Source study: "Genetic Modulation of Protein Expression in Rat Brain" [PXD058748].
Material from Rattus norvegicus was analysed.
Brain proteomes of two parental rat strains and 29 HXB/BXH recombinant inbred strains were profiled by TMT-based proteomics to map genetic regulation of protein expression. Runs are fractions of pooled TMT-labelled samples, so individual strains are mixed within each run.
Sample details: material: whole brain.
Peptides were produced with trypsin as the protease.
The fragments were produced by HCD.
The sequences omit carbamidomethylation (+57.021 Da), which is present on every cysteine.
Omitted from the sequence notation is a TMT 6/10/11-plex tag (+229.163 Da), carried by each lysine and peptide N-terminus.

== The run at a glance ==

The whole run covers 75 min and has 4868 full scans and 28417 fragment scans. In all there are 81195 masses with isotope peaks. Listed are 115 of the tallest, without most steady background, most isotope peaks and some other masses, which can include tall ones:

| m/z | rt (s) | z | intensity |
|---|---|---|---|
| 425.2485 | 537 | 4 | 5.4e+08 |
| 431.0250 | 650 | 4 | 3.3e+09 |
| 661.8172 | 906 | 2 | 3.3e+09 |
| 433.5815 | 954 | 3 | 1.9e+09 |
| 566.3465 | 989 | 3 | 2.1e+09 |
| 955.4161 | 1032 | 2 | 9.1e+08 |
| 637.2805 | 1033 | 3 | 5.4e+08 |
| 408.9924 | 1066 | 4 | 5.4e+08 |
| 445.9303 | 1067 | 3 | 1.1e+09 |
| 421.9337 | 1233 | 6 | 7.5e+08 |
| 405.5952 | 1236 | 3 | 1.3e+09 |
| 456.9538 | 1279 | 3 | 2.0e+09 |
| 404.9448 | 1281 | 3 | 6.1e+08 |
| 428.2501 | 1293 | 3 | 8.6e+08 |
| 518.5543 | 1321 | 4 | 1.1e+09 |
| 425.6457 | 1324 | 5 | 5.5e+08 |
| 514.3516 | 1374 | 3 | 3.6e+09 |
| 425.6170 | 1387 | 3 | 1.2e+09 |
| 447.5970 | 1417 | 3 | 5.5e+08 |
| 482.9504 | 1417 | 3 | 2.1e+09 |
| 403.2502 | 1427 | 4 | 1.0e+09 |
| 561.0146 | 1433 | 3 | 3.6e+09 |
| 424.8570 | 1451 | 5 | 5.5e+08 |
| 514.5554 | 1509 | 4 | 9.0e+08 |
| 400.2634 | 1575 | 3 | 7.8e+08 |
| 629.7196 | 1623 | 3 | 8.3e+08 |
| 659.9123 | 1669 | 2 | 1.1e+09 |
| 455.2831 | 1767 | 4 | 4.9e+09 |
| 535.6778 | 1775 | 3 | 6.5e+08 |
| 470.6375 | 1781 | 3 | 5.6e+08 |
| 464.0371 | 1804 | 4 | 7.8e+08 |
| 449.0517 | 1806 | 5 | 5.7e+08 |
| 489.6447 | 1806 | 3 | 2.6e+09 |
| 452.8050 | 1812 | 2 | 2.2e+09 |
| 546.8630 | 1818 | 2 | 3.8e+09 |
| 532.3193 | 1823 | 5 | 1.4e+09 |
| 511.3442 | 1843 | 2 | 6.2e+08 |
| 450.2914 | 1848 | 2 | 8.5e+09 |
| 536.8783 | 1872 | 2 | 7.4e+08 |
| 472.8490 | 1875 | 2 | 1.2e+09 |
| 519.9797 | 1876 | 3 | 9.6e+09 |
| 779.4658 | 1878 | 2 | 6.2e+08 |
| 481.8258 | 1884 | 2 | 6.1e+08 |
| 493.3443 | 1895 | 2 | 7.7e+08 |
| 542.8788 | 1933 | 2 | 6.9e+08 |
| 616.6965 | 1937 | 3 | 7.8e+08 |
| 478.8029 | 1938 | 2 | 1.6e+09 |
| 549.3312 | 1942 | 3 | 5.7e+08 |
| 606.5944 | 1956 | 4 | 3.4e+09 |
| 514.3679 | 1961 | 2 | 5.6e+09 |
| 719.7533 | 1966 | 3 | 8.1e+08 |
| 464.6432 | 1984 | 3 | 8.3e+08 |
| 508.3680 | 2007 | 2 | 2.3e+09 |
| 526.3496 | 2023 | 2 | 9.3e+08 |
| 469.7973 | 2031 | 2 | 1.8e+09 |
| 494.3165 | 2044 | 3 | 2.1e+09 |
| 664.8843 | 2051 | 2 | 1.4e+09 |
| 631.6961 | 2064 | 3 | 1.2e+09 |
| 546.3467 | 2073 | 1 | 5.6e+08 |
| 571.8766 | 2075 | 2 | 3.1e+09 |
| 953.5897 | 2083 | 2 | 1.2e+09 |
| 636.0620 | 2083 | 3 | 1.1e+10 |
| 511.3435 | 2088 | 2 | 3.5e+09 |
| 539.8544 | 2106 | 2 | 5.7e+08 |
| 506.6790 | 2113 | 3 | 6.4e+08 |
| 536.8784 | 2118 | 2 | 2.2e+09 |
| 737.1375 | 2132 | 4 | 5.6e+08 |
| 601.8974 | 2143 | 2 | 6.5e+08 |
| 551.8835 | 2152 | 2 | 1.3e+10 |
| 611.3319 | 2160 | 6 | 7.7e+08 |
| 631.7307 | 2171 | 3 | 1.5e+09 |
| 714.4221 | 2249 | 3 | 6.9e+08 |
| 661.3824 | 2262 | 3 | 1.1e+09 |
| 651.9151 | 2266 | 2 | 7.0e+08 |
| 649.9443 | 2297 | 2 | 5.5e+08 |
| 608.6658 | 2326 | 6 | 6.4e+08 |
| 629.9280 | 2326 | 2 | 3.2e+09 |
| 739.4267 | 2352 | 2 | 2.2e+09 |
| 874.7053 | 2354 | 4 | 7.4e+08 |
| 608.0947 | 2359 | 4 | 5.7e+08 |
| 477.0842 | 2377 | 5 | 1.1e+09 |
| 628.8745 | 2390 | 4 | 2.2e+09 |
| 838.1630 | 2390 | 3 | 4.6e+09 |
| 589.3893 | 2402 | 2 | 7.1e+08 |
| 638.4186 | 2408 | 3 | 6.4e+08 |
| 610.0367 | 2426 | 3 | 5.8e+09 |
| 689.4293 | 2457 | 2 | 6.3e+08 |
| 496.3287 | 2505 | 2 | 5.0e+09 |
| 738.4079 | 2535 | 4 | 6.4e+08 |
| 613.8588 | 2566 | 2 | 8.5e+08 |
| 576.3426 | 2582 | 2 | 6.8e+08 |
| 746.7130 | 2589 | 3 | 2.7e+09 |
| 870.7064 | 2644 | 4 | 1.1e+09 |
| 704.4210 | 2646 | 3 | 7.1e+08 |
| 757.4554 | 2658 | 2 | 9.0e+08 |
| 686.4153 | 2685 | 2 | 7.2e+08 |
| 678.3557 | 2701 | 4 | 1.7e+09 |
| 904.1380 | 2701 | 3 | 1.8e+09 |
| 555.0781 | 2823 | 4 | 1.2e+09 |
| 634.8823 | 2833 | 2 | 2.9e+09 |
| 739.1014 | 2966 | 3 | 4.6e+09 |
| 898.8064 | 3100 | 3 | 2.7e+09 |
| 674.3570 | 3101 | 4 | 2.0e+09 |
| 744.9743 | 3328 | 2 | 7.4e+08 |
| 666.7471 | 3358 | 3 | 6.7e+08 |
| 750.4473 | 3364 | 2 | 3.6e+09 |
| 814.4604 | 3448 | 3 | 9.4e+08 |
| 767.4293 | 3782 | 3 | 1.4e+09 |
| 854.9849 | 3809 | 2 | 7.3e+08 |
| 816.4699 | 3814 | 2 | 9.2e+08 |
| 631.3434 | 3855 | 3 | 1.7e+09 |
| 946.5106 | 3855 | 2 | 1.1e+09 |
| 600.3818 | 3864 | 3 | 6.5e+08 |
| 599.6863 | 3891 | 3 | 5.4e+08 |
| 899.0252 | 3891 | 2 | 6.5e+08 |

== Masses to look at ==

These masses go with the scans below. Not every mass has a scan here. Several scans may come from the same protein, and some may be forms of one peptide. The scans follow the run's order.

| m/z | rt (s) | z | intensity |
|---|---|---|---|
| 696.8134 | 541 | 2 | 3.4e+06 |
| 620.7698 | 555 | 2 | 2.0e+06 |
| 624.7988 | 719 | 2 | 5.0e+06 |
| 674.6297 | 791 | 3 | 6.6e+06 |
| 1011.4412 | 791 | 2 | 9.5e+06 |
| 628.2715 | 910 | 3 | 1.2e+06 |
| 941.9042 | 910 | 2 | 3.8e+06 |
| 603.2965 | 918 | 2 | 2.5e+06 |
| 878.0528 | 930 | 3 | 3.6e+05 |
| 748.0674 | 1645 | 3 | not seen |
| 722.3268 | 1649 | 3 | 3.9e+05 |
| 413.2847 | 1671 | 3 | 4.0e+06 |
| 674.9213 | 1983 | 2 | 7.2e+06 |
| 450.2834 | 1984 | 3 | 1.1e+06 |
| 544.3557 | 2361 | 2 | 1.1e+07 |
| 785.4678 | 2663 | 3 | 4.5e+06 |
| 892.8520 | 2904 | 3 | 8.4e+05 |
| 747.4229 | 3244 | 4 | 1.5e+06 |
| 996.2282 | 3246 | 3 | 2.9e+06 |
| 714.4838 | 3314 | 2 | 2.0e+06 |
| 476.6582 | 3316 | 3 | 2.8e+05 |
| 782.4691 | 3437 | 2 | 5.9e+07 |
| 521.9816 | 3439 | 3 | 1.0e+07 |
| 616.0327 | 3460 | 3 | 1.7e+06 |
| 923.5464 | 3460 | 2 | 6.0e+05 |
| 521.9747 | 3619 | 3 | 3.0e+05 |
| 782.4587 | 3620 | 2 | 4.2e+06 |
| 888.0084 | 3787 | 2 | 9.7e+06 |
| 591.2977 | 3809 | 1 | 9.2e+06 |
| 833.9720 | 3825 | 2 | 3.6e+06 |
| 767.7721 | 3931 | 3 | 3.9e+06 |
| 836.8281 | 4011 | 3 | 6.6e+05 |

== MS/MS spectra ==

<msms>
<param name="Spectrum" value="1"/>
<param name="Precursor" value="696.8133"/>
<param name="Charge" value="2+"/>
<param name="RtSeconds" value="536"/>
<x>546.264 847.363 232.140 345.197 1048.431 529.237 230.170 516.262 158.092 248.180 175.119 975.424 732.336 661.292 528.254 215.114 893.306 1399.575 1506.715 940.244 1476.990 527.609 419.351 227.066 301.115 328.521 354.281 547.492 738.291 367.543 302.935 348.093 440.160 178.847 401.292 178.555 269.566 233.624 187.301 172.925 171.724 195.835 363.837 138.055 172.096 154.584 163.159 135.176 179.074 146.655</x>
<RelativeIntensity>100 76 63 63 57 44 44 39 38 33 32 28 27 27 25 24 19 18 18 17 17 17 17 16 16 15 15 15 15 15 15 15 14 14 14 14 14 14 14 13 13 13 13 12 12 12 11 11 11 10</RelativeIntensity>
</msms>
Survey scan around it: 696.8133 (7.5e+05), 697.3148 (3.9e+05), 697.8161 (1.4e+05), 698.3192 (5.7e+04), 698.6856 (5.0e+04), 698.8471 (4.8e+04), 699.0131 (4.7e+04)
Potential peptides:
#1 DGNSEDQGEGR (99%)
Matched peaks: 158.092 = y1-17; 175.119 = y1; 215.114 = y2-17; 230.170 = tag ion; 232.140 = y2; 301.115 = internal DQG; 345.197 = b1; 516.262 = b3; 528.254 = y5-18; 529.237 = y5-17; 546.264 = y5; 661.292 = y6; 732.336 = b5; 847.363 = b6; 975.424 = b7; 1048.431 = y10

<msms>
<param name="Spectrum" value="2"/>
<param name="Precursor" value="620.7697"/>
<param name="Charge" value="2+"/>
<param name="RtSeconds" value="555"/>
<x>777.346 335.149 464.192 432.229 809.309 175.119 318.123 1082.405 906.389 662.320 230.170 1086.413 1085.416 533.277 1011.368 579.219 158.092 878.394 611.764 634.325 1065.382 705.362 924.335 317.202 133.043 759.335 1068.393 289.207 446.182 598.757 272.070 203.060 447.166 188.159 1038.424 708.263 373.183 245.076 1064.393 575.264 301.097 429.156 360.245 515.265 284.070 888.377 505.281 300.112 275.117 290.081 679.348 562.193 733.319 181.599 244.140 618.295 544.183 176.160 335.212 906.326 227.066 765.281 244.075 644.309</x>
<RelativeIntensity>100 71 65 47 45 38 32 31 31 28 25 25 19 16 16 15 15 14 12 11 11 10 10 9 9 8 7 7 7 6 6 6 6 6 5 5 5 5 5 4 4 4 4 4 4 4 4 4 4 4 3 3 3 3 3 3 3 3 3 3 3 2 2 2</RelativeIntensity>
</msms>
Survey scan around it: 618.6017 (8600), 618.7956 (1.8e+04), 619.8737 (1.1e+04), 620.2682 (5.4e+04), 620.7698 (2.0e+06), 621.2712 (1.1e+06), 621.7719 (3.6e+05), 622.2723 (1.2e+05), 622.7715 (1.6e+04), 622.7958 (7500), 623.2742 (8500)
Potential peptides:
#1 SDTEDECR (99%)
Matched peaks: 133.043 = imm. C(cam); 158.092 = y1-17; 175.119 = y1; 227.066 = internal ED-18; 230.170 = tag ion; 245.076 = internal ED; 272.070 = internal EC-18; 289.207 = a1; 290.081 = internal EC; 317.202 = b1; 318.123 = y2-17; 335.149 = y2; 432.229 = b2; 446.182 = y3-18; 447.166 = y3-17; 464.192 = y3; 505.281 = a3; 515.265 = b3-18; 533.277 = b3; 562.193 = y4-17; 579.219 = y4; 611.764 = precursor-18(2+); 634.325 = a4; 644.309 = b4-18; 662.320 = b4; 708.263 = y5; 759.335 = b5-18; 777.346 = b5; 809.309 = y6; 878.394 = a6; 888.377 = b6-18; 906.326 = y7-18; 906.389 = b6; 924.335 = y7

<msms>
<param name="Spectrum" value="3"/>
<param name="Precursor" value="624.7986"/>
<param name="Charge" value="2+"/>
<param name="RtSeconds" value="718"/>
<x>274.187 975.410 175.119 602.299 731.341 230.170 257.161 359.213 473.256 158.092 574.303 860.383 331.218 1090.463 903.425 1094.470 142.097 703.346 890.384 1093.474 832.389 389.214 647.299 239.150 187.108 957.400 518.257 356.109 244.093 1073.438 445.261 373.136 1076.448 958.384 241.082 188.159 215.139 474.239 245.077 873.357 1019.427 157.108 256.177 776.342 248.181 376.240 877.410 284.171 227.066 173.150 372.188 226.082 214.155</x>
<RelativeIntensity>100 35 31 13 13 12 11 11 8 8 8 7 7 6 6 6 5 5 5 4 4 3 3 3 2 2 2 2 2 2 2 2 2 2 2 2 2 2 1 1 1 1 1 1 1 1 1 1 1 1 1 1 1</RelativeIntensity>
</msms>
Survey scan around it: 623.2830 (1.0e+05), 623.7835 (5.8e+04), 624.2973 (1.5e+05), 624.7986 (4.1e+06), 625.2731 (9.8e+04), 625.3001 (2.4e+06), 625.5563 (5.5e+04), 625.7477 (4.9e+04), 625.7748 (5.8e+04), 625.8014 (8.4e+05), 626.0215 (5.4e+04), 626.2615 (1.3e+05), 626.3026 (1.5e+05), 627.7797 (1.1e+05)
Potential peptides:
#1 ENEEEDVR (99%)
Matched peaks: 157.108 = y1-18; 158.092 = y1-17; 175.119 = y1; 226.082 = internal NE-18; 227.066 = internal ED-18; 230.170 = tag ion; 244.093 = internal NE; 245.077 = internal ED; 256.177 = y2-18; 257.161 = y2-17; 274.187 = y2; 331.218 = a1; 359.213 = b1; 372.188 = y3-17; 373.136 = internal NEE; 389.214 = y3; 445.261 = a2; 473.256 = b2; 518.257 = y4; 574.303 = a3; 602.299 = b3; 647.299 = y5; 703.346 = a4; 731.341 = b4; 776.342 = y6; 832.389 = a5; 860.383 = b5; 873.357 = y7-17; 890.384 = y7; 957.400 = b6-18; 958.384 = b6-17; 975.410 = b6

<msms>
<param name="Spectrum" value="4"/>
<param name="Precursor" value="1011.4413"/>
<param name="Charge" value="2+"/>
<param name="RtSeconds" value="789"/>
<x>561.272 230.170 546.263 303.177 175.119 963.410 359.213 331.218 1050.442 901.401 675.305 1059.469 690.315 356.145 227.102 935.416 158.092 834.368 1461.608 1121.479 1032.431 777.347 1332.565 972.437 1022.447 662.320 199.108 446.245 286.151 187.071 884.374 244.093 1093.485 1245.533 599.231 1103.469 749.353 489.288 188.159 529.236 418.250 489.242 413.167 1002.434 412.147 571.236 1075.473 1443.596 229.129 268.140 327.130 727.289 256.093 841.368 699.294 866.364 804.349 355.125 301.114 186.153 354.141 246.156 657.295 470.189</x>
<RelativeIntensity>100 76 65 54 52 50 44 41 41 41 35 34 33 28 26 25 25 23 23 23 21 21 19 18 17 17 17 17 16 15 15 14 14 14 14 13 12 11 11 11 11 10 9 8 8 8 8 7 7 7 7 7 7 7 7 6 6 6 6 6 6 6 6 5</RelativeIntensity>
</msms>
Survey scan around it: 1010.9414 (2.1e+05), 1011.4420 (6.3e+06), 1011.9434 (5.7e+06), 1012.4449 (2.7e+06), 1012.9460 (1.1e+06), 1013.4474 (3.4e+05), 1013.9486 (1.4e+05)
Potential peptides:
#1 ESDESGESAPEEGGEGAR (99%)
Matched peaks: 158.092 = y1-17; 175.119 = y1; 187.071 = internal GE; 199.108 = internal PE-28; 227.102 = internal PE; 229.129 = y2-17; 230.170 = tag ion; 244.093 = internal EGG; 246.156 = y2; 286.151 = y3-17; 301.114 = internal GGEG; 303.177 = y3; 331.218 = a1; 356.145 = internal PEE; 359.213 = b1; 413.167 = internal PEEG; 418.250 = a2; 446.245 = b2; 470.189 = internal PEEGG; 489.242 = y5; 529.236 = y6-17; 546.263 = y6; 561.272 = b3; 599.231 = internal PEEGGE; 657.295 = y7-18; 662.320 = a4; 675.305 = y7; 690.315 = b4; 749.353 = a5; 777.347 = b5; 804.349 = y8; 834.368 = b6; 884.374 = y9-17; 901.401 = y9; 935.416 = a7; 963.410 = b7; 972.437 = y10; 1002.434 = precursor-18(2+); 1022.447 = a8; 1032.431 = b8-18; 1050.442 = b8; 1059.469 = y11; 1093.485 = a9; 1103.469 = b9-18; 1121.479 = b9; 1245.533 = y13; 1332.565 = y14; 1443.596 = y15-18; 1461.608 = y15

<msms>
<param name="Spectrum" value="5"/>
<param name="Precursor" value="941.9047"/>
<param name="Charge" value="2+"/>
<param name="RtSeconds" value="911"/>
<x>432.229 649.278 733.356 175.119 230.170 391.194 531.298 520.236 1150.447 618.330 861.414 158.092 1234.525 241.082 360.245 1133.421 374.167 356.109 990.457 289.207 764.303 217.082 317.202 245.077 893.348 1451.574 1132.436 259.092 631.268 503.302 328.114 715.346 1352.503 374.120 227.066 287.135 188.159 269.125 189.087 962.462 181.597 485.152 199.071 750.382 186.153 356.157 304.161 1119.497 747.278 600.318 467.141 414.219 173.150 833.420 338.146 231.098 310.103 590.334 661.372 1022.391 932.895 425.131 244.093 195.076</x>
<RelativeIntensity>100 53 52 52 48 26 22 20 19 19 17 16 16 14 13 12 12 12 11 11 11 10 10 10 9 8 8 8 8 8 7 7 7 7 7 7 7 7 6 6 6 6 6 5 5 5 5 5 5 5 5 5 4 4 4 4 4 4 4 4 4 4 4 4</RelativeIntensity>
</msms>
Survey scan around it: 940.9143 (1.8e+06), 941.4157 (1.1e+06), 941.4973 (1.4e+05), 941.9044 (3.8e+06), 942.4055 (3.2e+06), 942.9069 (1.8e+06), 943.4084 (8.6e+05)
Potential peptides:
#1 SDVSDQEEDEESER (99%)
Matched peaks: 158.092 = y1-17; 175.119 = y1; 189.087 = internal ES-28; 199.071 = internal ES-18; 217.082 = internal ES; 227.066 = internal ED-18; 230.170 = tag ion; 231.098 = internal EE-28; 241.082 = internal EE-18; 244.093 = internal DQ; 245.077 = internal ED; 259.092 = internal EE; 287.135 = y2-17; 289.207 = a1; 304.161 = y2; 317.202 = b1; 356.109 = internal EED-18; 374.120 = internal EED; 374.167 = y3-17; 391.194 = y3; 414.219 = b2-18; 432.229 = b2; 503.302 = a3; 520.236 = y4; 531.298 = b3; 590.334 = a4; 600.318 = b4-18; 618.330 = b4; 631.268 = y5-18; 649.278 = y5; 715.346 = b5-18; 733.356 = b5; 747.278 = y6-17; 764.303 = y6; 833.420 = a6; 861.414 = b6; 893.348 = y7; 932.895 = precursor-18(2+); 962.462 = a7; 990.457 = b7; 1022.391 = y8; 1119.497 = b8; 1132.436 = y9-18; 1133.421 = y9-17; 1150.447 = y9; 1234.525 = b9; 1352.503 = y11; 1451.574 = y12

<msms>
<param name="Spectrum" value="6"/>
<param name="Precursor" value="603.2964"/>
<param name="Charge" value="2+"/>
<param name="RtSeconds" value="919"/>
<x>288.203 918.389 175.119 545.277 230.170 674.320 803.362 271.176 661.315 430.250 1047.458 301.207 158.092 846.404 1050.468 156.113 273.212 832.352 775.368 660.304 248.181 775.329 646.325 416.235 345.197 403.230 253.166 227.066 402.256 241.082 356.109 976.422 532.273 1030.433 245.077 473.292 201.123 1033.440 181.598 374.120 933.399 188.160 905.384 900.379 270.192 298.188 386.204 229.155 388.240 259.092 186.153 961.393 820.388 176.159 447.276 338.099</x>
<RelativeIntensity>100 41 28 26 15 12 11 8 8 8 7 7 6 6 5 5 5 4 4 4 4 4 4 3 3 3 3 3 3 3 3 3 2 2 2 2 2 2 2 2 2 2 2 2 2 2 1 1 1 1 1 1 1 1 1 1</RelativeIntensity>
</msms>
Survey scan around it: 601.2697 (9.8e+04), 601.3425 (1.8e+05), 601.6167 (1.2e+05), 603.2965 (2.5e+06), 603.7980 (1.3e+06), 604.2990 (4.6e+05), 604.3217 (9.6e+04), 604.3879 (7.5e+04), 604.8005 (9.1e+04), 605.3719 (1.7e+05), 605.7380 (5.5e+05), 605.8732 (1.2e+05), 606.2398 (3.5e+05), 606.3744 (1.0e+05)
Potential peptides:
#1 AEDEEDIR (99%)
Matched peaks: 158.092 = y1-17; 175.119 = y1; 227.066 = internal ED-18; 230.170 = tag ion; 241.082 = internal EE-18; 245.077 = internal ED; 259.092 = internal EE; 270.192 = y2-18; 271.176 = y2-17; 273.212 = a1; 288.203 = y2; 301.207 = b1; 356.109 = internal EDE-18; 374.120 = internal EDE; 386.204 = y3-17; 402.256 = a2; 403.230 = y3; 430.250 = b2; 532.273 = y4; 545.277 = b3; 646.325 = a4; 661.315 = y5; 674.320 = b4; 775.368 = a5; 803.362 = b5; 900.379 = b6-18; 905.384 = y7; 918.389 = b6

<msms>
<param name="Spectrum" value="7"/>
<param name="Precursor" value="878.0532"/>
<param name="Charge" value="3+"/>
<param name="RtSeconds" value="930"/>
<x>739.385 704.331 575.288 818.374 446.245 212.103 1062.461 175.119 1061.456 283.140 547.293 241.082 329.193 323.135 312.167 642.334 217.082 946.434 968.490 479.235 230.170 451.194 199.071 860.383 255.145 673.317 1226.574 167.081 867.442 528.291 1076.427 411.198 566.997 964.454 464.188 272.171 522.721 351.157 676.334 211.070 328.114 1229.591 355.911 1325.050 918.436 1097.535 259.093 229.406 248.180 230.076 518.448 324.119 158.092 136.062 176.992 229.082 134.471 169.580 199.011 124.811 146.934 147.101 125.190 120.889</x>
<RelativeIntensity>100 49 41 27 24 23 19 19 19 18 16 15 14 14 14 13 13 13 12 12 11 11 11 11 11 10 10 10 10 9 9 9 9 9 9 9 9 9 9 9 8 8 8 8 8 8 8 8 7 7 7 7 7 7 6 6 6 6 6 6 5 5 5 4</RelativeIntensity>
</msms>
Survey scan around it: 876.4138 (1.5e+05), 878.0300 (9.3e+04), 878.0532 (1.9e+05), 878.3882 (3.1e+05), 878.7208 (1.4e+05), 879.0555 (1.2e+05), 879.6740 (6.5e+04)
Potential peptides:
#1 SEEENQDESEEETQPNAQGPR (99%)
Matched peaks: 158.092 = y1-17; 175.119 = y1; 199.071 = internal ES-18; 212.103 = internal PN; 217.082 = internal ES; 230.170 = tag ion; 241.082 = internal EE-18; 255.145 = y2-17; 259.093 = internal EE; 272.171 = y2; 283.140 = internal PNA; 312.167 = y3-17; 329.193 = y3; 411.198 = internal QPNA; 446.245 = b2; 528.291 = y5; 547.293 = a3; 575.288 = b3; 642.334 = y6; 676.334 = a4; 704.331 = b4; 739.385 = y7; 818.374 = b5; 867.442 = y8; 918.436 = a6; 946.434 = b6; 968.490 = y9; 1061.456 = b7; 1062.461 = b7 M+1; 1097.535 = y10; 1226.574 = y11

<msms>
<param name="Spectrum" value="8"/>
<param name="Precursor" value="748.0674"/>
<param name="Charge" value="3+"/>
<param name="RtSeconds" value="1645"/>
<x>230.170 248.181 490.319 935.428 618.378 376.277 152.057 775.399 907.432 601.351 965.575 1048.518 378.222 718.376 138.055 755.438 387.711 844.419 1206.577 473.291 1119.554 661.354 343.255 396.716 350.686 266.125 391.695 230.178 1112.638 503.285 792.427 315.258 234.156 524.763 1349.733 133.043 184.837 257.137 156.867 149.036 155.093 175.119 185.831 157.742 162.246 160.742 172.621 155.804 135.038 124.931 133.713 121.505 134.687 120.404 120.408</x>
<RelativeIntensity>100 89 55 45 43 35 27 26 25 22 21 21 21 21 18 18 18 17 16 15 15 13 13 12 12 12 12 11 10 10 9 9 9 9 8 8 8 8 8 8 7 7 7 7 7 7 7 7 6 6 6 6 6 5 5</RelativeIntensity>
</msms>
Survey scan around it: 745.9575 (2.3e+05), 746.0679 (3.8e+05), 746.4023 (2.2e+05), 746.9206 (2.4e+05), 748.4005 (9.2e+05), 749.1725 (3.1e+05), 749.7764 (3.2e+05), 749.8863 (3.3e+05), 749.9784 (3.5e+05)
Potential peptides:
#1 ICGTGGCLASAPLHQNK (99%)
Matched peaks: 133.043 = imm. C(cam); 230.170 = tag ion; 266.125 = internal HQ; 315.258 = a1; 343.255 = b1; 376.277 = y1; 378.222 = y4(2+); 473.291 = y2-17; 490.319 = y2; 503.285 = b2; 601.351 = y3-17; 618.378 = y3; 661.354 = b4; 718.376 = b5; 755.438 = y4; 775.399 = b6; 907.432 = a7; 935.428 = b7; 965.575 = y6; 1048.518 = b8; 1119.554 = b9; 1206.577 = b10

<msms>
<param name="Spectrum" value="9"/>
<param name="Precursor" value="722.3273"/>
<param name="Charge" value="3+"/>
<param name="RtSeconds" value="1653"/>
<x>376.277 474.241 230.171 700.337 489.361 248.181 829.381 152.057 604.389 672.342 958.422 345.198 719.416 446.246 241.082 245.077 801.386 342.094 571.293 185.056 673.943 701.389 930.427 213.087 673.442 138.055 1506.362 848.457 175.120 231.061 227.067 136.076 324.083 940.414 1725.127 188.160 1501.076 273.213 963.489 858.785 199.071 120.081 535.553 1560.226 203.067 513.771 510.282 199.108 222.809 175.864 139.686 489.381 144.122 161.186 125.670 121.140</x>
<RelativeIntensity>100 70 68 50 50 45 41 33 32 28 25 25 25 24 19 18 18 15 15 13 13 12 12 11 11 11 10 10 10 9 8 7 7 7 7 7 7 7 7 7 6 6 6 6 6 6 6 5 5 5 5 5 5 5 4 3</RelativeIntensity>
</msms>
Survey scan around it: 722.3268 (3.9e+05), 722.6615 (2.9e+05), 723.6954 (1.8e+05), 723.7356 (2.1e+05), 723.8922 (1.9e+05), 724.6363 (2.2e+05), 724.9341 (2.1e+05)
Potential peptides:
#1 DEPEEEEDDEDDLK (99%)
Matched peaks: 203.067 = internal DD-28; 227.067 = internal ED-18; 230.171 = tag ion; 231.061 = internal DD; 245.077 = internal ED; 345.198 = b1; 376.277 = y1; 446.246 = a2; 474.241 = b2; 489.361 = y2; 571.293 = b3; 604.389 = y3; 672.342 = a4; 700.337 = b4; 719.416 = y4; 801.386 = a5; 829.381 = b5; 848.457 = y5; 930.427 = a6; 940.414 = b6-18; 958.422 = b6; 963.489 = y6

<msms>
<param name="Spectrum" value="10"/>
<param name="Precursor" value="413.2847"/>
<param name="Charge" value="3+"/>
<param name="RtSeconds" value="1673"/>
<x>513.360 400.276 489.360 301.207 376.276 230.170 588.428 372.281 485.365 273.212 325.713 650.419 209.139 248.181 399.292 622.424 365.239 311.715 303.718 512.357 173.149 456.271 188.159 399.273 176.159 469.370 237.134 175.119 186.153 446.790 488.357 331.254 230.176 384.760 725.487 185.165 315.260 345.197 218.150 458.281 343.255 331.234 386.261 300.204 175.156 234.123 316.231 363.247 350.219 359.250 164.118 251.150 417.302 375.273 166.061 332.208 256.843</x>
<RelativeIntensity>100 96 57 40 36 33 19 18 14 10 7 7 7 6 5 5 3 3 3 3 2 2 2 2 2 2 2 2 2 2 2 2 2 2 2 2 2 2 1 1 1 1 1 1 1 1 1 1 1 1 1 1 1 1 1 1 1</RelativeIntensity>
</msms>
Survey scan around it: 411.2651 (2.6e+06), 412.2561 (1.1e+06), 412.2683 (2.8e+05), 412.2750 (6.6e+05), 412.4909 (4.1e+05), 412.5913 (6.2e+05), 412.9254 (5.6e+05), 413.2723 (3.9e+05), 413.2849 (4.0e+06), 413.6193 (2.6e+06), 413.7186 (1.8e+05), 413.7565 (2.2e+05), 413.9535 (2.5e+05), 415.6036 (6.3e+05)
Potential peptides:
#1 AVLHVLK (99%)
Matched peaks: 209.139 = internal HV-28; 230.170 = tag ion; 237.134 = internal HV; 251.150 = internal LH; 273.212 = a1; 301.207 = b1; 325.713 = b4(2+); 350.219 = internal VLH; 359.250 = y1-17; 363.247 = y4(2+); 372.281 = a2; 376.276 = y1; 400.276 = b2; 485.365 = a3; 489.360 = y2; 513.360 = b3; 588.428 = y3; 622.424 = a4; 650.419 = b4; 725.487 = y4

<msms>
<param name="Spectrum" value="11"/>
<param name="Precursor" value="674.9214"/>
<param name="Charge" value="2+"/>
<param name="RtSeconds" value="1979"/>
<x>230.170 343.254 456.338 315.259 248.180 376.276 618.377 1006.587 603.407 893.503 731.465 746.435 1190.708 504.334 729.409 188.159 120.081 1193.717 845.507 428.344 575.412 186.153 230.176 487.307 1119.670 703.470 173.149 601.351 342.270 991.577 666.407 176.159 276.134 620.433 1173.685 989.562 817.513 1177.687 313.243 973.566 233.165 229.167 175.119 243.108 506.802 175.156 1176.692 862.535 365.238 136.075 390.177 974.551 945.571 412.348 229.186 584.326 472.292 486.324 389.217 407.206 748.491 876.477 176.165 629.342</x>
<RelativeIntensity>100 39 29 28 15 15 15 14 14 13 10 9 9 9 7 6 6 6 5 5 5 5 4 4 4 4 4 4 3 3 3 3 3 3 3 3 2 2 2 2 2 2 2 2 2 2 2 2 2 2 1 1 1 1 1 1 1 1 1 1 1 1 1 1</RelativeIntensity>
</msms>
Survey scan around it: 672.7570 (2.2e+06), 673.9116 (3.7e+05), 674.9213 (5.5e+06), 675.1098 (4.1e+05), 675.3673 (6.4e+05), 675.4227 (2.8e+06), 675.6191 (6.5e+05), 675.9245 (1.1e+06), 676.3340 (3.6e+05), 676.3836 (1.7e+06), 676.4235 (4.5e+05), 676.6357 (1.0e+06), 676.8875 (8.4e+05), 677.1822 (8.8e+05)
Potential peptides:
#1 ILFQNQK (99%)
Matched peaks: 120.081 = imm. F; 230.170 = tag ion; 243.108 = internal QN; 276.134 = internal FQ; 315.259 = a1; 343.254 = b1; 376.276 = y1; 389.217 = internal LFQ; 390.177 = internal FQN; 428.344 = a2; 456.338 = b2; 486.324 = y2-18; 487.307 = y2-17; 504.334 = y2; 575.412 = a3; 601.351 = y3-17; 603.407 = b3; 618.377 = y3; 666.407 = precursor-17(2+); 703.470 = a4; 729.409 = y4-17; 731.465 = b4; 746.435 = y4; 817.513 = a5; 845.507 = b5; 876.477 = y5-17; 893.503 = y5; 945.571 = a6; 973.566 = b6; 989.562 = y6-17; 1006.587 = y6

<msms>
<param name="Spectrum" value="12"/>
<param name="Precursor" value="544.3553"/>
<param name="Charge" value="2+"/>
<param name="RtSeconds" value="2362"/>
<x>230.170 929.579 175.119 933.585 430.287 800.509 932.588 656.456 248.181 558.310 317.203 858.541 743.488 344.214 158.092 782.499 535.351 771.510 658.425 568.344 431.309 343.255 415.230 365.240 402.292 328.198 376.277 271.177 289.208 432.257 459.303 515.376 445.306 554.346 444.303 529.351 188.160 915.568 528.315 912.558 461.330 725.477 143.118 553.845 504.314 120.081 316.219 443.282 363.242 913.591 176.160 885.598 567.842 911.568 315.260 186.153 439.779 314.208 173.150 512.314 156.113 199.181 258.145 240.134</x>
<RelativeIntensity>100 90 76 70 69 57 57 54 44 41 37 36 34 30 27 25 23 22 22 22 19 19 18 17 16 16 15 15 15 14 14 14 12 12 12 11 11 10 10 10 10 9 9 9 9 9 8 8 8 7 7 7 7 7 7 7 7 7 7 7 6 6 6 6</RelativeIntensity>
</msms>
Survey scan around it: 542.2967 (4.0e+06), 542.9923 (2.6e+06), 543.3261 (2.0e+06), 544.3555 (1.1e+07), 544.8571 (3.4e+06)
Potential peptides:
#1 SLLLSGLR (85%)
Matched peaks: 158.092 = y1-17; 175.119 = y1; 230.170 = tag ion; 240.134 = internal LSG-18; 258.145 = internal LSG; 271.177 = y2-17; 289.208 = a1; 314.208 = internal LLS; 317.203 = b1; 328.198 = y3-17; 402.292 = a2; 415.230 = y4-17; 430.287 = b2; 432.257 = y4; 515.376 = a3; 528.315 = y5-17; 535.351 = precursor-18(2+); 656.456 = b4; 658.425 = y6; 725.477 = b5-18; 743.488 = b5; 771.510 = y7; 782.499 = b6-18; 800.509 = b6; 885.598 = a7; 913.591 = b7

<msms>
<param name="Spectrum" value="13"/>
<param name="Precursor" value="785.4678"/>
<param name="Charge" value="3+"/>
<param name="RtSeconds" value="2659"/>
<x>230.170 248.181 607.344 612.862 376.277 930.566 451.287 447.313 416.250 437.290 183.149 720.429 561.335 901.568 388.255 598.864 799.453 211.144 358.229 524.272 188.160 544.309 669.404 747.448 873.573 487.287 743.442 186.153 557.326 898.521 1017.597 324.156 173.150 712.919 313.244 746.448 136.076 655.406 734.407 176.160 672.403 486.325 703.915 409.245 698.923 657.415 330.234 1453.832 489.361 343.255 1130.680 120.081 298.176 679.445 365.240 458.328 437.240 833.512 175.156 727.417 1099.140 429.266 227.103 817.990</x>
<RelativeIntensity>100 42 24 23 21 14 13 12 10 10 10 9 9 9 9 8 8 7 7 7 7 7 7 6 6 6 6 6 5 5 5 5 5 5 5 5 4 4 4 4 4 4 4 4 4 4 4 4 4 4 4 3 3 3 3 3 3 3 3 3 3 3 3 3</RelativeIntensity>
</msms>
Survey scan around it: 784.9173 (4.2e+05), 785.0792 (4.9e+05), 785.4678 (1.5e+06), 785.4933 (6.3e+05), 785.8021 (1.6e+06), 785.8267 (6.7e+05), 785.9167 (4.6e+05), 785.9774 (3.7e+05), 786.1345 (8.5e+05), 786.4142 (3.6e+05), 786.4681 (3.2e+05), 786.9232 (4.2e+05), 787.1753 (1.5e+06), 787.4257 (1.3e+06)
Potential peptides:
#1 WAGKPPELSPLICAK (99%)
Matched peaks: 230.170 = tag ion; 298.176 = internal LSP; 324.156 = internal PPE; 376.277 = y1; 388.255 = a1; 416.250 = b1; 437.240 = internal PPEL; 447.313 = y2; 451.287 = b4(2+); 486.325 = internal AGK; 487.287 = b2; 524.272 = internal PPELS; 544.309 = b3; 557.326 = y8-17(2+); 607.344 = y3; 612.862 = b7(2+); 669.404 = b8(2+); 703.915 = b9-18(2+); 712.919 = b9(2+); 720.429 = y4; 727.417 = y11(2+); 817.990 = b11(2+); 833.512 = y5; 873.573 = a4; 901.568 = b4; 930.566 = y6; 1017.597 = y7; 1130.680 = y8; 1453.832 = y11

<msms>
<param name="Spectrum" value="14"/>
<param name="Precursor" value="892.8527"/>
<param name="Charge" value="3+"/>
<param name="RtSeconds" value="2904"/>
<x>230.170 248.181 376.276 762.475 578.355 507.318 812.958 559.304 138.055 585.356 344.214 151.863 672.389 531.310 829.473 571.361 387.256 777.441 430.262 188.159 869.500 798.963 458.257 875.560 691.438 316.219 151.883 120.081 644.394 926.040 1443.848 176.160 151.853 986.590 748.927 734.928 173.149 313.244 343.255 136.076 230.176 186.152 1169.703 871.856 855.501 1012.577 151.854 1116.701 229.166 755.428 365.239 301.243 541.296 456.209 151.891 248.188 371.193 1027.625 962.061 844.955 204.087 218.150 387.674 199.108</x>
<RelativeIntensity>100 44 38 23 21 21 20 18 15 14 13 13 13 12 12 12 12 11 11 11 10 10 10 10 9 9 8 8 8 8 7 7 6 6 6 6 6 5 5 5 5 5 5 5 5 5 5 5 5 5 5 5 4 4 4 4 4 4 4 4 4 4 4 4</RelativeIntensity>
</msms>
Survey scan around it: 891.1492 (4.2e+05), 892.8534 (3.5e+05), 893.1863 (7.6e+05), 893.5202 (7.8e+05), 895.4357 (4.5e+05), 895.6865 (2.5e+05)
Potential peptides:
#1 NNTLM(ox)GKPTEGALIALAMK (99%)
Matched peaks: 230.170 = tag ion; 316.219 = a1; 344.214 = b1; 371.193 = internal EGAL; 376.276 = y1; 430.262 = a2; 456.209 = internal PTEGA; 458.257 = b2; 507.318 = y2; 531.310 = a3; 541.296 = b3-18; 559.304 = b3; 578.355 = y3; 644.394 = a4; 672.389 = b4; 691.438 = y4; 755.428 = b5-64; 762.475 = y5; 844.955 = b12(2+); 875.560 = y6; 1116.701 = y9; 1169.703 = b7-64; 1443.848 = y12

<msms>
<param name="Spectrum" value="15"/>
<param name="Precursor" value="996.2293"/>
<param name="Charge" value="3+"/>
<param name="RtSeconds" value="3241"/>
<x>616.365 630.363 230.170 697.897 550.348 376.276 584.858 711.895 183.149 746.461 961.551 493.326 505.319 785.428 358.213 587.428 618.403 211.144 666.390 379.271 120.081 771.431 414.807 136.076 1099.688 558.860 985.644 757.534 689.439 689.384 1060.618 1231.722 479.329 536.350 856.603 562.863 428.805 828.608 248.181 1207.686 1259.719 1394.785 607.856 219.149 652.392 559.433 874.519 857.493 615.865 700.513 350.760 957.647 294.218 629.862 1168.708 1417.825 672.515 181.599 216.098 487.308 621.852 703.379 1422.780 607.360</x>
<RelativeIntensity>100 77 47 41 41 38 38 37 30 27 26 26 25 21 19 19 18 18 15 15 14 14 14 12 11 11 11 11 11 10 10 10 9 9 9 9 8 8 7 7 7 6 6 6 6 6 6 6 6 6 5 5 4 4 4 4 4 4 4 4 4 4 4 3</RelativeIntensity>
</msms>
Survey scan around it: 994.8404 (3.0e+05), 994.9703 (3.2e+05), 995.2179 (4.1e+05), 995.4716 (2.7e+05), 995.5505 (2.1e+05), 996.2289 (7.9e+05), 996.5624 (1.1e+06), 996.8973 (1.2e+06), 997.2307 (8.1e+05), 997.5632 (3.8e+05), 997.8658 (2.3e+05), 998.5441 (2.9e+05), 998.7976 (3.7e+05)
Potential peptides:
#1 KLGVENCYFPIFVSQGALEK (99%)
Matched peaks: 120.081 = imm. F; 136.076 = imm. Y; 183.149 = internal PI-28; 211.144 = internal PI; 216.098 = internal SQ; 230.170 = tag ion; 294.218 = b1(2+); 350.760 = b2(2+); 358.213 = internal FPI; 376.276 = y1; 379.271 = b3(2+); 428.805 = b4(2+); 487.308 = y2-18; 493.326 = b5(2+); 505.319 = y2; 550.348 = b6(2+); 559.433 = a1; 587.428 = b1; 618.403 = y3; 621.852 = b7-17(2+); 630.363 = b7(2+); 672.515 = a2; 689.439 = y4; 700.513 = b2; 703.379 = b8-17(2+); 711.895 = b8(2+); 746.461 = y5; 757.534 = b3; 785.428 = b9(2+); 828.608 = a4; 856.603 = b4; 857.493 = y6-17; 874.519 = y6; 957.647 = a5; 961.551 = y7; 985.644 = b5; 1060.618 = y8; 1099.688 = b6; 1207.686 = y9; 1231.722 = a7; 1259.719 = b7; 1394.785 = a8; 1417.825 = y11; 1422.780 = b8

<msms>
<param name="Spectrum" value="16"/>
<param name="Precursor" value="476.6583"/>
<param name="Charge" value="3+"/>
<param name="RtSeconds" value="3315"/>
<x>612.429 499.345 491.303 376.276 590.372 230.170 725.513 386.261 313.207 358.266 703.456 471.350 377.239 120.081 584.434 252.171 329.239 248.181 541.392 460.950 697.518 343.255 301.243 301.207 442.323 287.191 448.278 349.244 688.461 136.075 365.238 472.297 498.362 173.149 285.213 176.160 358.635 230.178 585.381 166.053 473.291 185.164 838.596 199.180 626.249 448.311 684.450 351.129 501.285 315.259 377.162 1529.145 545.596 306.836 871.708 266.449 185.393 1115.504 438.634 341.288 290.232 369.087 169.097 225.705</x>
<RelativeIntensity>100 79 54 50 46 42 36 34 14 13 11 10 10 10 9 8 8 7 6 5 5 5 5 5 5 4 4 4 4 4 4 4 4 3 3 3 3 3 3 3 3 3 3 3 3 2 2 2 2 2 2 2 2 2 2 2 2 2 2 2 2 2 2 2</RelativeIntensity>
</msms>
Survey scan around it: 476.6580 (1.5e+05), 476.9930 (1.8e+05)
Potential peptides:
#1 GVILLIVDK (99%)
Matched peaks: 230.170 = tag ion; 287.191 = b1; 358.266 = a2; 376.276 = y1; 386.261 = b2; 471.350 = a3; 473.291 = y2-18; 491.303 = y2; 499.345 = b3; 584.434 = a4; 590.372 = y3; 612.429 = b4; 697.518 = a5; 703.456 = y4; 725.513 = b5; 838.596 = b6

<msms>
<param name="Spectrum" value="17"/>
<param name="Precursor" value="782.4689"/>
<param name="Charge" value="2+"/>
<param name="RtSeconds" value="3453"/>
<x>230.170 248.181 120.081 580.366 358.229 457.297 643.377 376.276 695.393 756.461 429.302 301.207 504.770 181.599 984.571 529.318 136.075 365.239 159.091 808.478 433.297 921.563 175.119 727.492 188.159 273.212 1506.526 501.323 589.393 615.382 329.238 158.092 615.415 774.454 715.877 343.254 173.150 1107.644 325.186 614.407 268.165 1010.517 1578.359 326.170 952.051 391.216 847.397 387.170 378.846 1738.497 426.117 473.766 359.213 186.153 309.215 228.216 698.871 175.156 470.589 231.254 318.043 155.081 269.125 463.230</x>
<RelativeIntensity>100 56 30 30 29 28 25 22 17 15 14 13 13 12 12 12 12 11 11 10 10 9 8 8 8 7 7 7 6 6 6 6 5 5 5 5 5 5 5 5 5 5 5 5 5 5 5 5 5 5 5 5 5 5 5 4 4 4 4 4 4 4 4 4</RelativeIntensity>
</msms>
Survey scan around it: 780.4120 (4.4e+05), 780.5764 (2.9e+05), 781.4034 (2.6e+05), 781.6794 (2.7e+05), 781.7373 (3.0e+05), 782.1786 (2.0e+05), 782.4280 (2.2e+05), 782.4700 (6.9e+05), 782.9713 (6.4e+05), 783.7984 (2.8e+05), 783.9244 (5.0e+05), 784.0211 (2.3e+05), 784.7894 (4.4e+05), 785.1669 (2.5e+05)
Potential peptides:
#1 AGVWLIDFGK (99%)
Matched peaks: 120.081 = imm. F; 159.091 = imm. W; 230.170 = tag ion; 273.212 = a1; 301.207 = b1; 358.229 = b2; 376.276 = y1; 429.302 = a3; 433.297 = y2; 457.297 = b3; 580.366 = y3; 615.382 = a4; 643.377 = b4; 695.393 = y4; 756.461 = b5; 808.478 = y5; 921.563 = y6; 984.571 = b7; 1107.644 = y7

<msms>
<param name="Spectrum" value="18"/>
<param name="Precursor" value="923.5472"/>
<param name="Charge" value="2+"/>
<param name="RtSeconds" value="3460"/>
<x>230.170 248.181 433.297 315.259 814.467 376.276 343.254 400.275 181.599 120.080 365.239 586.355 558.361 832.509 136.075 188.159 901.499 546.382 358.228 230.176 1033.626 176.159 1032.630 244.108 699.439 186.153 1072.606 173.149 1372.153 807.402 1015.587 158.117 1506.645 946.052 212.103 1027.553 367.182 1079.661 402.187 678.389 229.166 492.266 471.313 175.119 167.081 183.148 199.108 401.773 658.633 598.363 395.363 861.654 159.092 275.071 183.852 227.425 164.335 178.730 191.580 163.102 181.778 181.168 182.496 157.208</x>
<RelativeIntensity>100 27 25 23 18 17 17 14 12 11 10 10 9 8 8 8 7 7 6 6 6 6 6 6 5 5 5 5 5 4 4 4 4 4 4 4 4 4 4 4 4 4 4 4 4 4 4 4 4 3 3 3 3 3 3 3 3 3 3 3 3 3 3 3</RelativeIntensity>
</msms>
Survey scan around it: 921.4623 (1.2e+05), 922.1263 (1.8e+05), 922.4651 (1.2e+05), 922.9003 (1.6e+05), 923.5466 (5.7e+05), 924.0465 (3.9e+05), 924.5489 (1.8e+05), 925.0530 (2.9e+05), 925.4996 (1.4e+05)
Potential peptides:
#1 IGWLDSLGTQIGK (99%)
Matched peaks: 159.092 = imm. W; 230.170 = tag ion; 315.259 = a1; 343.254 = b1; 376.276 = y1; 400.275 = b2; 433.297 = y2; 546.382 = y3; 558.361 = a3; 586.355 = b3; 699.439 = b4; 814.467 = b5; 832.509 = y6; 901.499 = b6; 1032.630 = y8; 1033.626 = y8 M+1

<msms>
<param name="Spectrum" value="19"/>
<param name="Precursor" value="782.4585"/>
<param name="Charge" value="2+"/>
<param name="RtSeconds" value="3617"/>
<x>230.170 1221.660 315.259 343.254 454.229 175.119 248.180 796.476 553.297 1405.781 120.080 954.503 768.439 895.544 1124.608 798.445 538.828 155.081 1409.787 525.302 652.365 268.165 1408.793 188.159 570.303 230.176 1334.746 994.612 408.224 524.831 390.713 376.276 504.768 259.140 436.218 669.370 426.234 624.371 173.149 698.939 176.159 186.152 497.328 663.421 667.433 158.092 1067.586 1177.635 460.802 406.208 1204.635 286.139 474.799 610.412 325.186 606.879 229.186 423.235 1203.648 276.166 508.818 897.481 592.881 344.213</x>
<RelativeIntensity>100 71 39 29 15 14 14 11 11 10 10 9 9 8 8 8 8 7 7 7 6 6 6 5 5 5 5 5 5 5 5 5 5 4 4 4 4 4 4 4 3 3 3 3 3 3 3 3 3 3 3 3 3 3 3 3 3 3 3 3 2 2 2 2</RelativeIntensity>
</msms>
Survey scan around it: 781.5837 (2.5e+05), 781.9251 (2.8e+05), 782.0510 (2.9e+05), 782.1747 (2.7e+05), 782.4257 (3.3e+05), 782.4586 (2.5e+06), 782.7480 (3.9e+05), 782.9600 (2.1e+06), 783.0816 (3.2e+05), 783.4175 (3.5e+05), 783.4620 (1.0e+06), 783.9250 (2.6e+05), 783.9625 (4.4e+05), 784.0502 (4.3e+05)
Potential peptides:
#1 LPGLGEVVFFTR (99%)
Matched peaks: 120.080 = imm. F; 155.081 = internal PG; 158.092 = y1-17; 175.119 = y1; 230.170 = tag ion; 259.140 = y2-17; 268.165 = internal PGL; 276.166 = y2; 286.139 = internal GEV; 315.259 = a1; 325.186 = internal PGLG; 343.254 = b1; 406.208 = y3-17; 423.235 = y3; 454.229 = internal PGLGE; 497.328 = b3; 553.297 = internal PGLGEV; 570.303 = y4; 610.412 = b4; 667.433 = b5; 669.370 = y5; 768.439 = y6; 796.476 = b6; 895.544 = b7; 897.481 = y7; 954.503 = y8; 994.612 = b8; 1067.586 = y9; 1124.608 = y10; 1203.648 = y11-18; 1204.635 = y11-17; 1221.660 = y11

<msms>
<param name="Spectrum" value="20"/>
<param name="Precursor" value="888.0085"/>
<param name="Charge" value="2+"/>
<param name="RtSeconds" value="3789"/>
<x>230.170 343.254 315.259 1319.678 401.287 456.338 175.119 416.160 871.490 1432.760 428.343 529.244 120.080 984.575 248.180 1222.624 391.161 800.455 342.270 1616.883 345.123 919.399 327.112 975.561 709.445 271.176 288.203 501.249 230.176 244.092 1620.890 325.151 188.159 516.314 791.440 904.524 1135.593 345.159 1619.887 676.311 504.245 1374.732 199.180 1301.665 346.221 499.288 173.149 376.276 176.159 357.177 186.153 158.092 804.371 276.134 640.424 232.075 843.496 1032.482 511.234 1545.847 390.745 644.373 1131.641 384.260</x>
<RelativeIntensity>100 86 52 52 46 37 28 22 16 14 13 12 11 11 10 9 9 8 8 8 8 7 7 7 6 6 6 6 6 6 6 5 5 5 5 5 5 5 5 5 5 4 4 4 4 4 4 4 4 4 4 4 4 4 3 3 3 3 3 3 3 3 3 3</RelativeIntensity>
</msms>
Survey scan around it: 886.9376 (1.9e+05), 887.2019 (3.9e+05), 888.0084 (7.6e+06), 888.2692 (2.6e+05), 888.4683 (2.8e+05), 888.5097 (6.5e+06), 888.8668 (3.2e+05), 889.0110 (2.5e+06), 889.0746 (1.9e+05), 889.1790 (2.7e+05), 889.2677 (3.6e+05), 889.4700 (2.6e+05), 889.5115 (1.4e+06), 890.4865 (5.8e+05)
Potential peptides:
#1 LLPSCALFQDLIR (99%)
Matched peaks: 120.080 = imm. F; 158.092 = y1-17; 175.119 = y1; 230.170 = tag ion; 232.075 = internal CA; 244.092 = internal QD; 271.176 = y2-17; 276.134 = internal FQ; 288.203 = y2; 315.259 = a1; 327.112 = internal PSC-18; 343.254 = b1; 345.123 = internal PSC; 345.159 = internal CAL; 357.177 = internal QDL; 384.260 = y3-17; 391.161 = internal FQD; 401.287 = y3; 416.160 = internal PSCA; 428.343 = a2; 456.338 = b2; 499.288 = y4-17; 504.245 = internal LFQD; 516.314 = y4; 529.244 = internal PSCAL; 640.424 = b4; 644.373 = y5; 676.311 = internal PSCALF; 791.440 = y6; 800.455 = b5; 843.496 = a6; 871.490 = b6; 904.524 = y7; 975.561 = y8; 984.575 = b7; 1131.641 = b8; 1135.593 = y9; 1222.624 = y10; 1301.665 = y11-18; 1319.678 = y11; 1374.732 = b10; 1432.760 = y12

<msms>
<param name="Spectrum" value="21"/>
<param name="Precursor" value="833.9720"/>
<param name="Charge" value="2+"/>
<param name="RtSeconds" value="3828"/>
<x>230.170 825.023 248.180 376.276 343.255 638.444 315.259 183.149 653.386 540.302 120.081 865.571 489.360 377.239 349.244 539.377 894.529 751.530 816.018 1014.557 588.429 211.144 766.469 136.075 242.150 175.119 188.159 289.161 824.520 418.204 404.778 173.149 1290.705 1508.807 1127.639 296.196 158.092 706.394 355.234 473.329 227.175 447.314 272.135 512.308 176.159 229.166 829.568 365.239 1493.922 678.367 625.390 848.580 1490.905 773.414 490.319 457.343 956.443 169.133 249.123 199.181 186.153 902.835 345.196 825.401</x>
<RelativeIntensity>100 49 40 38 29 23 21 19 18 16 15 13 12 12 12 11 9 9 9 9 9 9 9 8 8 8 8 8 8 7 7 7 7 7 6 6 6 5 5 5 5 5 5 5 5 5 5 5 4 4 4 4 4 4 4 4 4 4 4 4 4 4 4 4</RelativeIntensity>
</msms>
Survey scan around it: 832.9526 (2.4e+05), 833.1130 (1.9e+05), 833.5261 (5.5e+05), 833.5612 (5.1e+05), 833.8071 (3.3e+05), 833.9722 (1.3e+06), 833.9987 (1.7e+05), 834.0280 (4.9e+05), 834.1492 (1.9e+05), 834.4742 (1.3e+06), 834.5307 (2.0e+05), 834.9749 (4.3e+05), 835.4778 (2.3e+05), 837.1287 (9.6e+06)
Potential peptides:
#1 FYIIQLLEEGGR (99%)
Matched peaks: 120.081 = imm. F; 136.075 = imm. Y; 158.092 = y1-17; 175.119 = y1; 230.170 = tag ion; 272.135 = y3-17; 289.161 = y3; 349.244 = a1; 355.234 = internal IIQ; 377.239 = b1; 418.204 = y4; 512.308 = a2; 540.302 = b2; 625.390 = a3; 653.386 = b3; 766.469 = b4; 773.414 = y7; 894.529 = b5; 1014.557 = y9; 1127.639 = y10; 1290.705 = y11

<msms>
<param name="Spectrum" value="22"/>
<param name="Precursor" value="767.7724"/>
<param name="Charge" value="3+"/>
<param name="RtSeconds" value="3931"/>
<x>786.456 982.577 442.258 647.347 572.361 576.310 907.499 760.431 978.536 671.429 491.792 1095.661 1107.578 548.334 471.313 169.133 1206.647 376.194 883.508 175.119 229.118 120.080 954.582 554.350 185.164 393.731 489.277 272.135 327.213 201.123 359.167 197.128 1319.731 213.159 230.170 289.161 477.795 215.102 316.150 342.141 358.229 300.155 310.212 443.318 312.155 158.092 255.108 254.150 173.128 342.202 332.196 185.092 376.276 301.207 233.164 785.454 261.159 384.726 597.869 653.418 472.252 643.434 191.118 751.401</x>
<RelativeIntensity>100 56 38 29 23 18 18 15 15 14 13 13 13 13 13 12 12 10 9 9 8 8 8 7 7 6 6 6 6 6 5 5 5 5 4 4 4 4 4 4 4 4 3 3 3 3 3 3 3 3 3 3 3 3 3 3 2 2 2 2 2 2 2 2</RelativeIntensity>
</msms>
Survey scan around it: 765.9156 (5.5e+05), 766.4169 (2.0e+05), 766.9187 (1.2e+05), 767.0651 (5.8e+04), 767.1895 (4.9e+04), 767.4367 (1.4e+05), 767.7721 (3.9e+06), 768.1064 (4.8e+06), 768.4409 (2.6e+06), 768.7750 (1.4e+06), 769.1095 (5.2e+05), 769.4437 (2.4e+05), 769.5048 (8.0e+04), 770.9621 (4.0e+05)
Potential peptides:
#1 AGLTVDPVIVEAFLASLSNR (99%)
Matched peaks: 120.080 = imm. F; 158.092 = y1-17; 169.133 = internal PV-28; 173.128 = internal TV-28; 175.119 = y1; 185.164 = internal VI-28; 197.128 = internal PV; 201.123 = internal TV; 213.159 = internal VI; 215.102 = internal VD; 229.118 = internal VE; 230.170 = tag ion; 233.164 = internal FL-28; 261.159 = internal FL; 272.135 = y2-17; 289.161 = y2; 300.155 = internal VEA; 301.207 = b1; 310.212 = internal PVI; 312.155 = internal VDP; 316.150 = internal TVD; 332.196 = internal AFL; 342.202 = internal IVE; 358.229 = b2; 359.167 = y3-17; 376.194 = y3; 443.318 = a3; 471.313 = b3; 472.252 = y4-17; 489.277 = y4; 554.350 = b4-18; 572.361 = b4; 576.310 = y5; 643.434 = a5; 647.347 = y6; 653.418 = b5-18; 671.429 = b5; 760.431 = y7; 786.456 = b6; 883.508 = b7; 907.499 = y8; 954.582 = a8; 978.536 = y9; 982.577 = b8; 1095.661 = b9; 1107.578 = y10; 1206.647 = y11; 1319.731 = y12

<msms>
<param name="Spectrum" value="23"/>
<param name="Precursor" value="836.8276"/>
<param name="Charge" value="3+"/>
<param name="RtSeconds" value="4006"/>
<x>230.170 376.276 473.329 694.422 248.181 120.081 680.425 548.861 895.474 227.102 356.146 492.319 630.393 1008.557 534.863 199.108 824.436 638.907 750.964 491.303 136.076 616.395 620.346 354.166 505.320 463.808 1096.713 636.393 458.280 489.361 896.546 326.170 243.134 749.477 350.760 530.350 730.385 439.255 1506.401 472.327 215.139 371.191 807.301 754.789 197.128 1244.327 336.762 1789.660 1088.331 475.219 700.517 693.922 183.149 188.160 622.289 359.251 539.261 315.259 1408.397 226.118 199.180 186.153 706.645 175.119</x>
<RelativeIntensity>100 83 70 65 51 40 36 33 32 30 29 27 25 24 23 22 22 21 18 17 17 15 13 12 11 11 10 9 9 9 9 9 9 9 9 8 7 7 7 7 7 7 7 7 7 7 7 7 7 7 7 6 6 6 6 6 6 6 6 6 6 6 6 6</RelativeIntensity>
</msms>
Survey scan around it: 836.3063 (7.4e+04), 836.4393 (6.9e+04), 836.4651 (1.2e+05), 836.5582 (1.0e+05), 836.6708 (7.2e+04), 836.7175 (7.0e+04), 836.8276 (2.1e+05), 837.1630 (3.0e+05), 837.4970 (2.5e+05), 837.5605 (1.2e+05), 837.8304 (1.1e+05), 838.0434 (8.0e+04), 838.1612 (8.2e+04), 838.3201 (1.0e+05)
Potential peptides:
#1 LKPEGLYQLLAGFEDK (99%)
Matched peaks: 120.081 = imm. F; 136.076 = imm. Y; 199.108 = internal PE-28; 227.102 = internal PE; 230.170 = tag ion; 315.259 = a1; 350.760 = b2(2+); 359.251 = y1-17; 376.276 = y1; 463.808 = b4(2+); 491.303 = y2; 492.319 = b5(2+); 548.861 = b6(2+); 620.346 = y3; 630.393 = b7(2+); 694.422 = b8(2+); 700.517 = b2; 750.964 = b9(2+); 824.436 = y5; 895.474 = y6; 1008.557 = y7; 1096.713 = b6

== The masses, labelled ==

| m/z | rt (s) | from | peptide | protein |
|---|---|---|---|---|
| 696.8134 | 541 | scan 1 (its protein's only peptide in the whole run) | DGNSEDQGEGR | Ppp1r1b (rests on one peptide) |
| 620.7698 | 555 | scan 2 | SDTEDECR | Pi4ka |
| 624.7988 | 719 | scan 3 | ENEEEDVR | Pcm1 |
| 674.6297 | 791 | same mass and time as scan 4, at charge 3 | ESDESGESAPEEGGEGAR | Atg9a |
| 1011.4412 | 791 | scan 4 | ESDESGESAPEEGGEGAR | Atg9a |
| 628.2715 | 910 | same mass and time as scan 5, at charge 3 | SDVSDQEEDEESER | Pcm1 |
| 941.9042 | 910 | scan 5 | SDVSDQEEDEESER | Pcm1 |
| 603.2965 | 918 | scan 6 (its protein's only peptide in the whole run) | AEDEEDIR | Srcap (rests on one peptide) |
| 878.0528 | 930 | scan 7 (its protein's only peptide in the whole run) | SEEENQDESEEETQPNAQGPR | Msh6 (rests on one peptide) |
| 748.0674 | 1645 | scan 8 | ICGTGGCLASAPLHQNK | Spryd7 |
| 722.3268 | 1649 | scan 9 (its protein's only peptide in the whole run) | DEPEEEEDDEDDLK | Wnk2 (rests on one peptide) |
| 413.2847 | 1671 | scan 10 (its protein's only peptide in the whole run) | AVLHVLK | Epg5 (rests on one peptide) |
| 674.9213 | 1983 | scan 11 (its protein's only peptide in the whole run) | ILFQNQK | Lrp1b (rests on one peptide) |
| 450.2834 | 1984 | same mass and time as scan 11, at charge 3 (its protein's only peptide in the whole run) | ILFQNQK | Lrp1b (rests on one peptide) |
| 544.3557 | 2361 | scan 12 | SLLLSGLR | Jph4 |
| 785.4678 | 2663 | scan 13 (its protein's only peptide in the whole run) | WAGKPPELSPLICAK | Zc3hc1 (rests on one peptide) |
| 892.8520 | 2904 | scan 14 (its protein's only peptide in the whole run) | NNTLM(ox)GKPTEGALIALAMK | Atp2c1 (rests on one peptide) |
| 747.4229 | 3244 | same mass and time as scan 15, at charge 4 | KLGVENCYFPIFVSQGALEK | Eprs1 |
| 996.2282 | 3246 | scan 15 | KLGVENCYFPIFVSQGALEK | Eprs1 |
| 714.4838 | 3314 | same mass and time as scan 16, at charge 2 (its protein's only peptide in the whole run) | GVILLIVDK | Eif4g2 (rests on one peptide) |
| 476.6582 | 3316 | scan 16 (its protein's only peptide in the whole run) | GVILLIVDK | Eif4g2 (rests on one peptide) |
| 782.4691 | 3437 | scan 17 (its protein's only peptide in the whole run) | AGVWLIDFGK | Itpka (rests on one peptide) |
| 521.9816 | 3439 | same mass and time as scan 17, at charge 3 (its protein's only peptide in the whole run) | AGVWLIDFGK | Itpka (rests on one peptide) |
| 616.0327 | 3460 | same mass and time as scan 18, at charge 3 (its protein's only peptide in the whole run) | IGWLDSLGTQIGK | Kcnh7 (rests on one peptide) |
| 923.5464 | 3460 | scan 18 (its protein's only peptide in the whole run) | IGWLDSLGTQIGK | Kcnh7 (rests on one peptide) |
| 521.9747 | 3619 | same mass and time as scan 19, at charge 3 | LPGLGEVVFFTR | Atg9a |
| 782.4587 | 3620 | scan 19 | LPGLGEVVFFTR | Atg9a |
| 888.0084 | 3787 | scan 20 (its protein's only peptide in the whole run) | LLPSCALFQDLIR | Srd5a3 (rests on one peptide) |
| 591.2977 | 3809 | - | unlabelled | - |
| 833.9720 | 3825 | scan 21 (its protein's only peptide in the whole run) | FYIIQLLEEGGR | Parp3 (rests on one peptide) |
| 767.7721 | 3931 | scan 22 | AGLTVDPVIVEAFLASLSNR | Pi4ka |
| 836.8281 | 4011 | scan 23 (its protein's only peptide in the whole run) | LKPEGLYQLLAGFEDK | Itpa (rests on one peptide) |

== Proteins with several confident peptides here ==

- Scans 2 and 22: 2 peptides of Phosphatidylinositol 4-kinase alpha (Pi4ka, O08662). These scans cover residues 573-592 and 1820-1827 of its 2096 residues.
- Scans 3 and 5: 2 peptides of Pericentriolar material 1 (Pcm1, A0A8I5ZUW5). These scans cover residues 264-271 and 1868-1881 of its 2128 residues.
- Scans 4 and 19: 2 peptides of Autophagy-related protein 9A (Atg9a, Q5FWU3). These scans cover residues 234-245 and 734-751 of its 839 residues.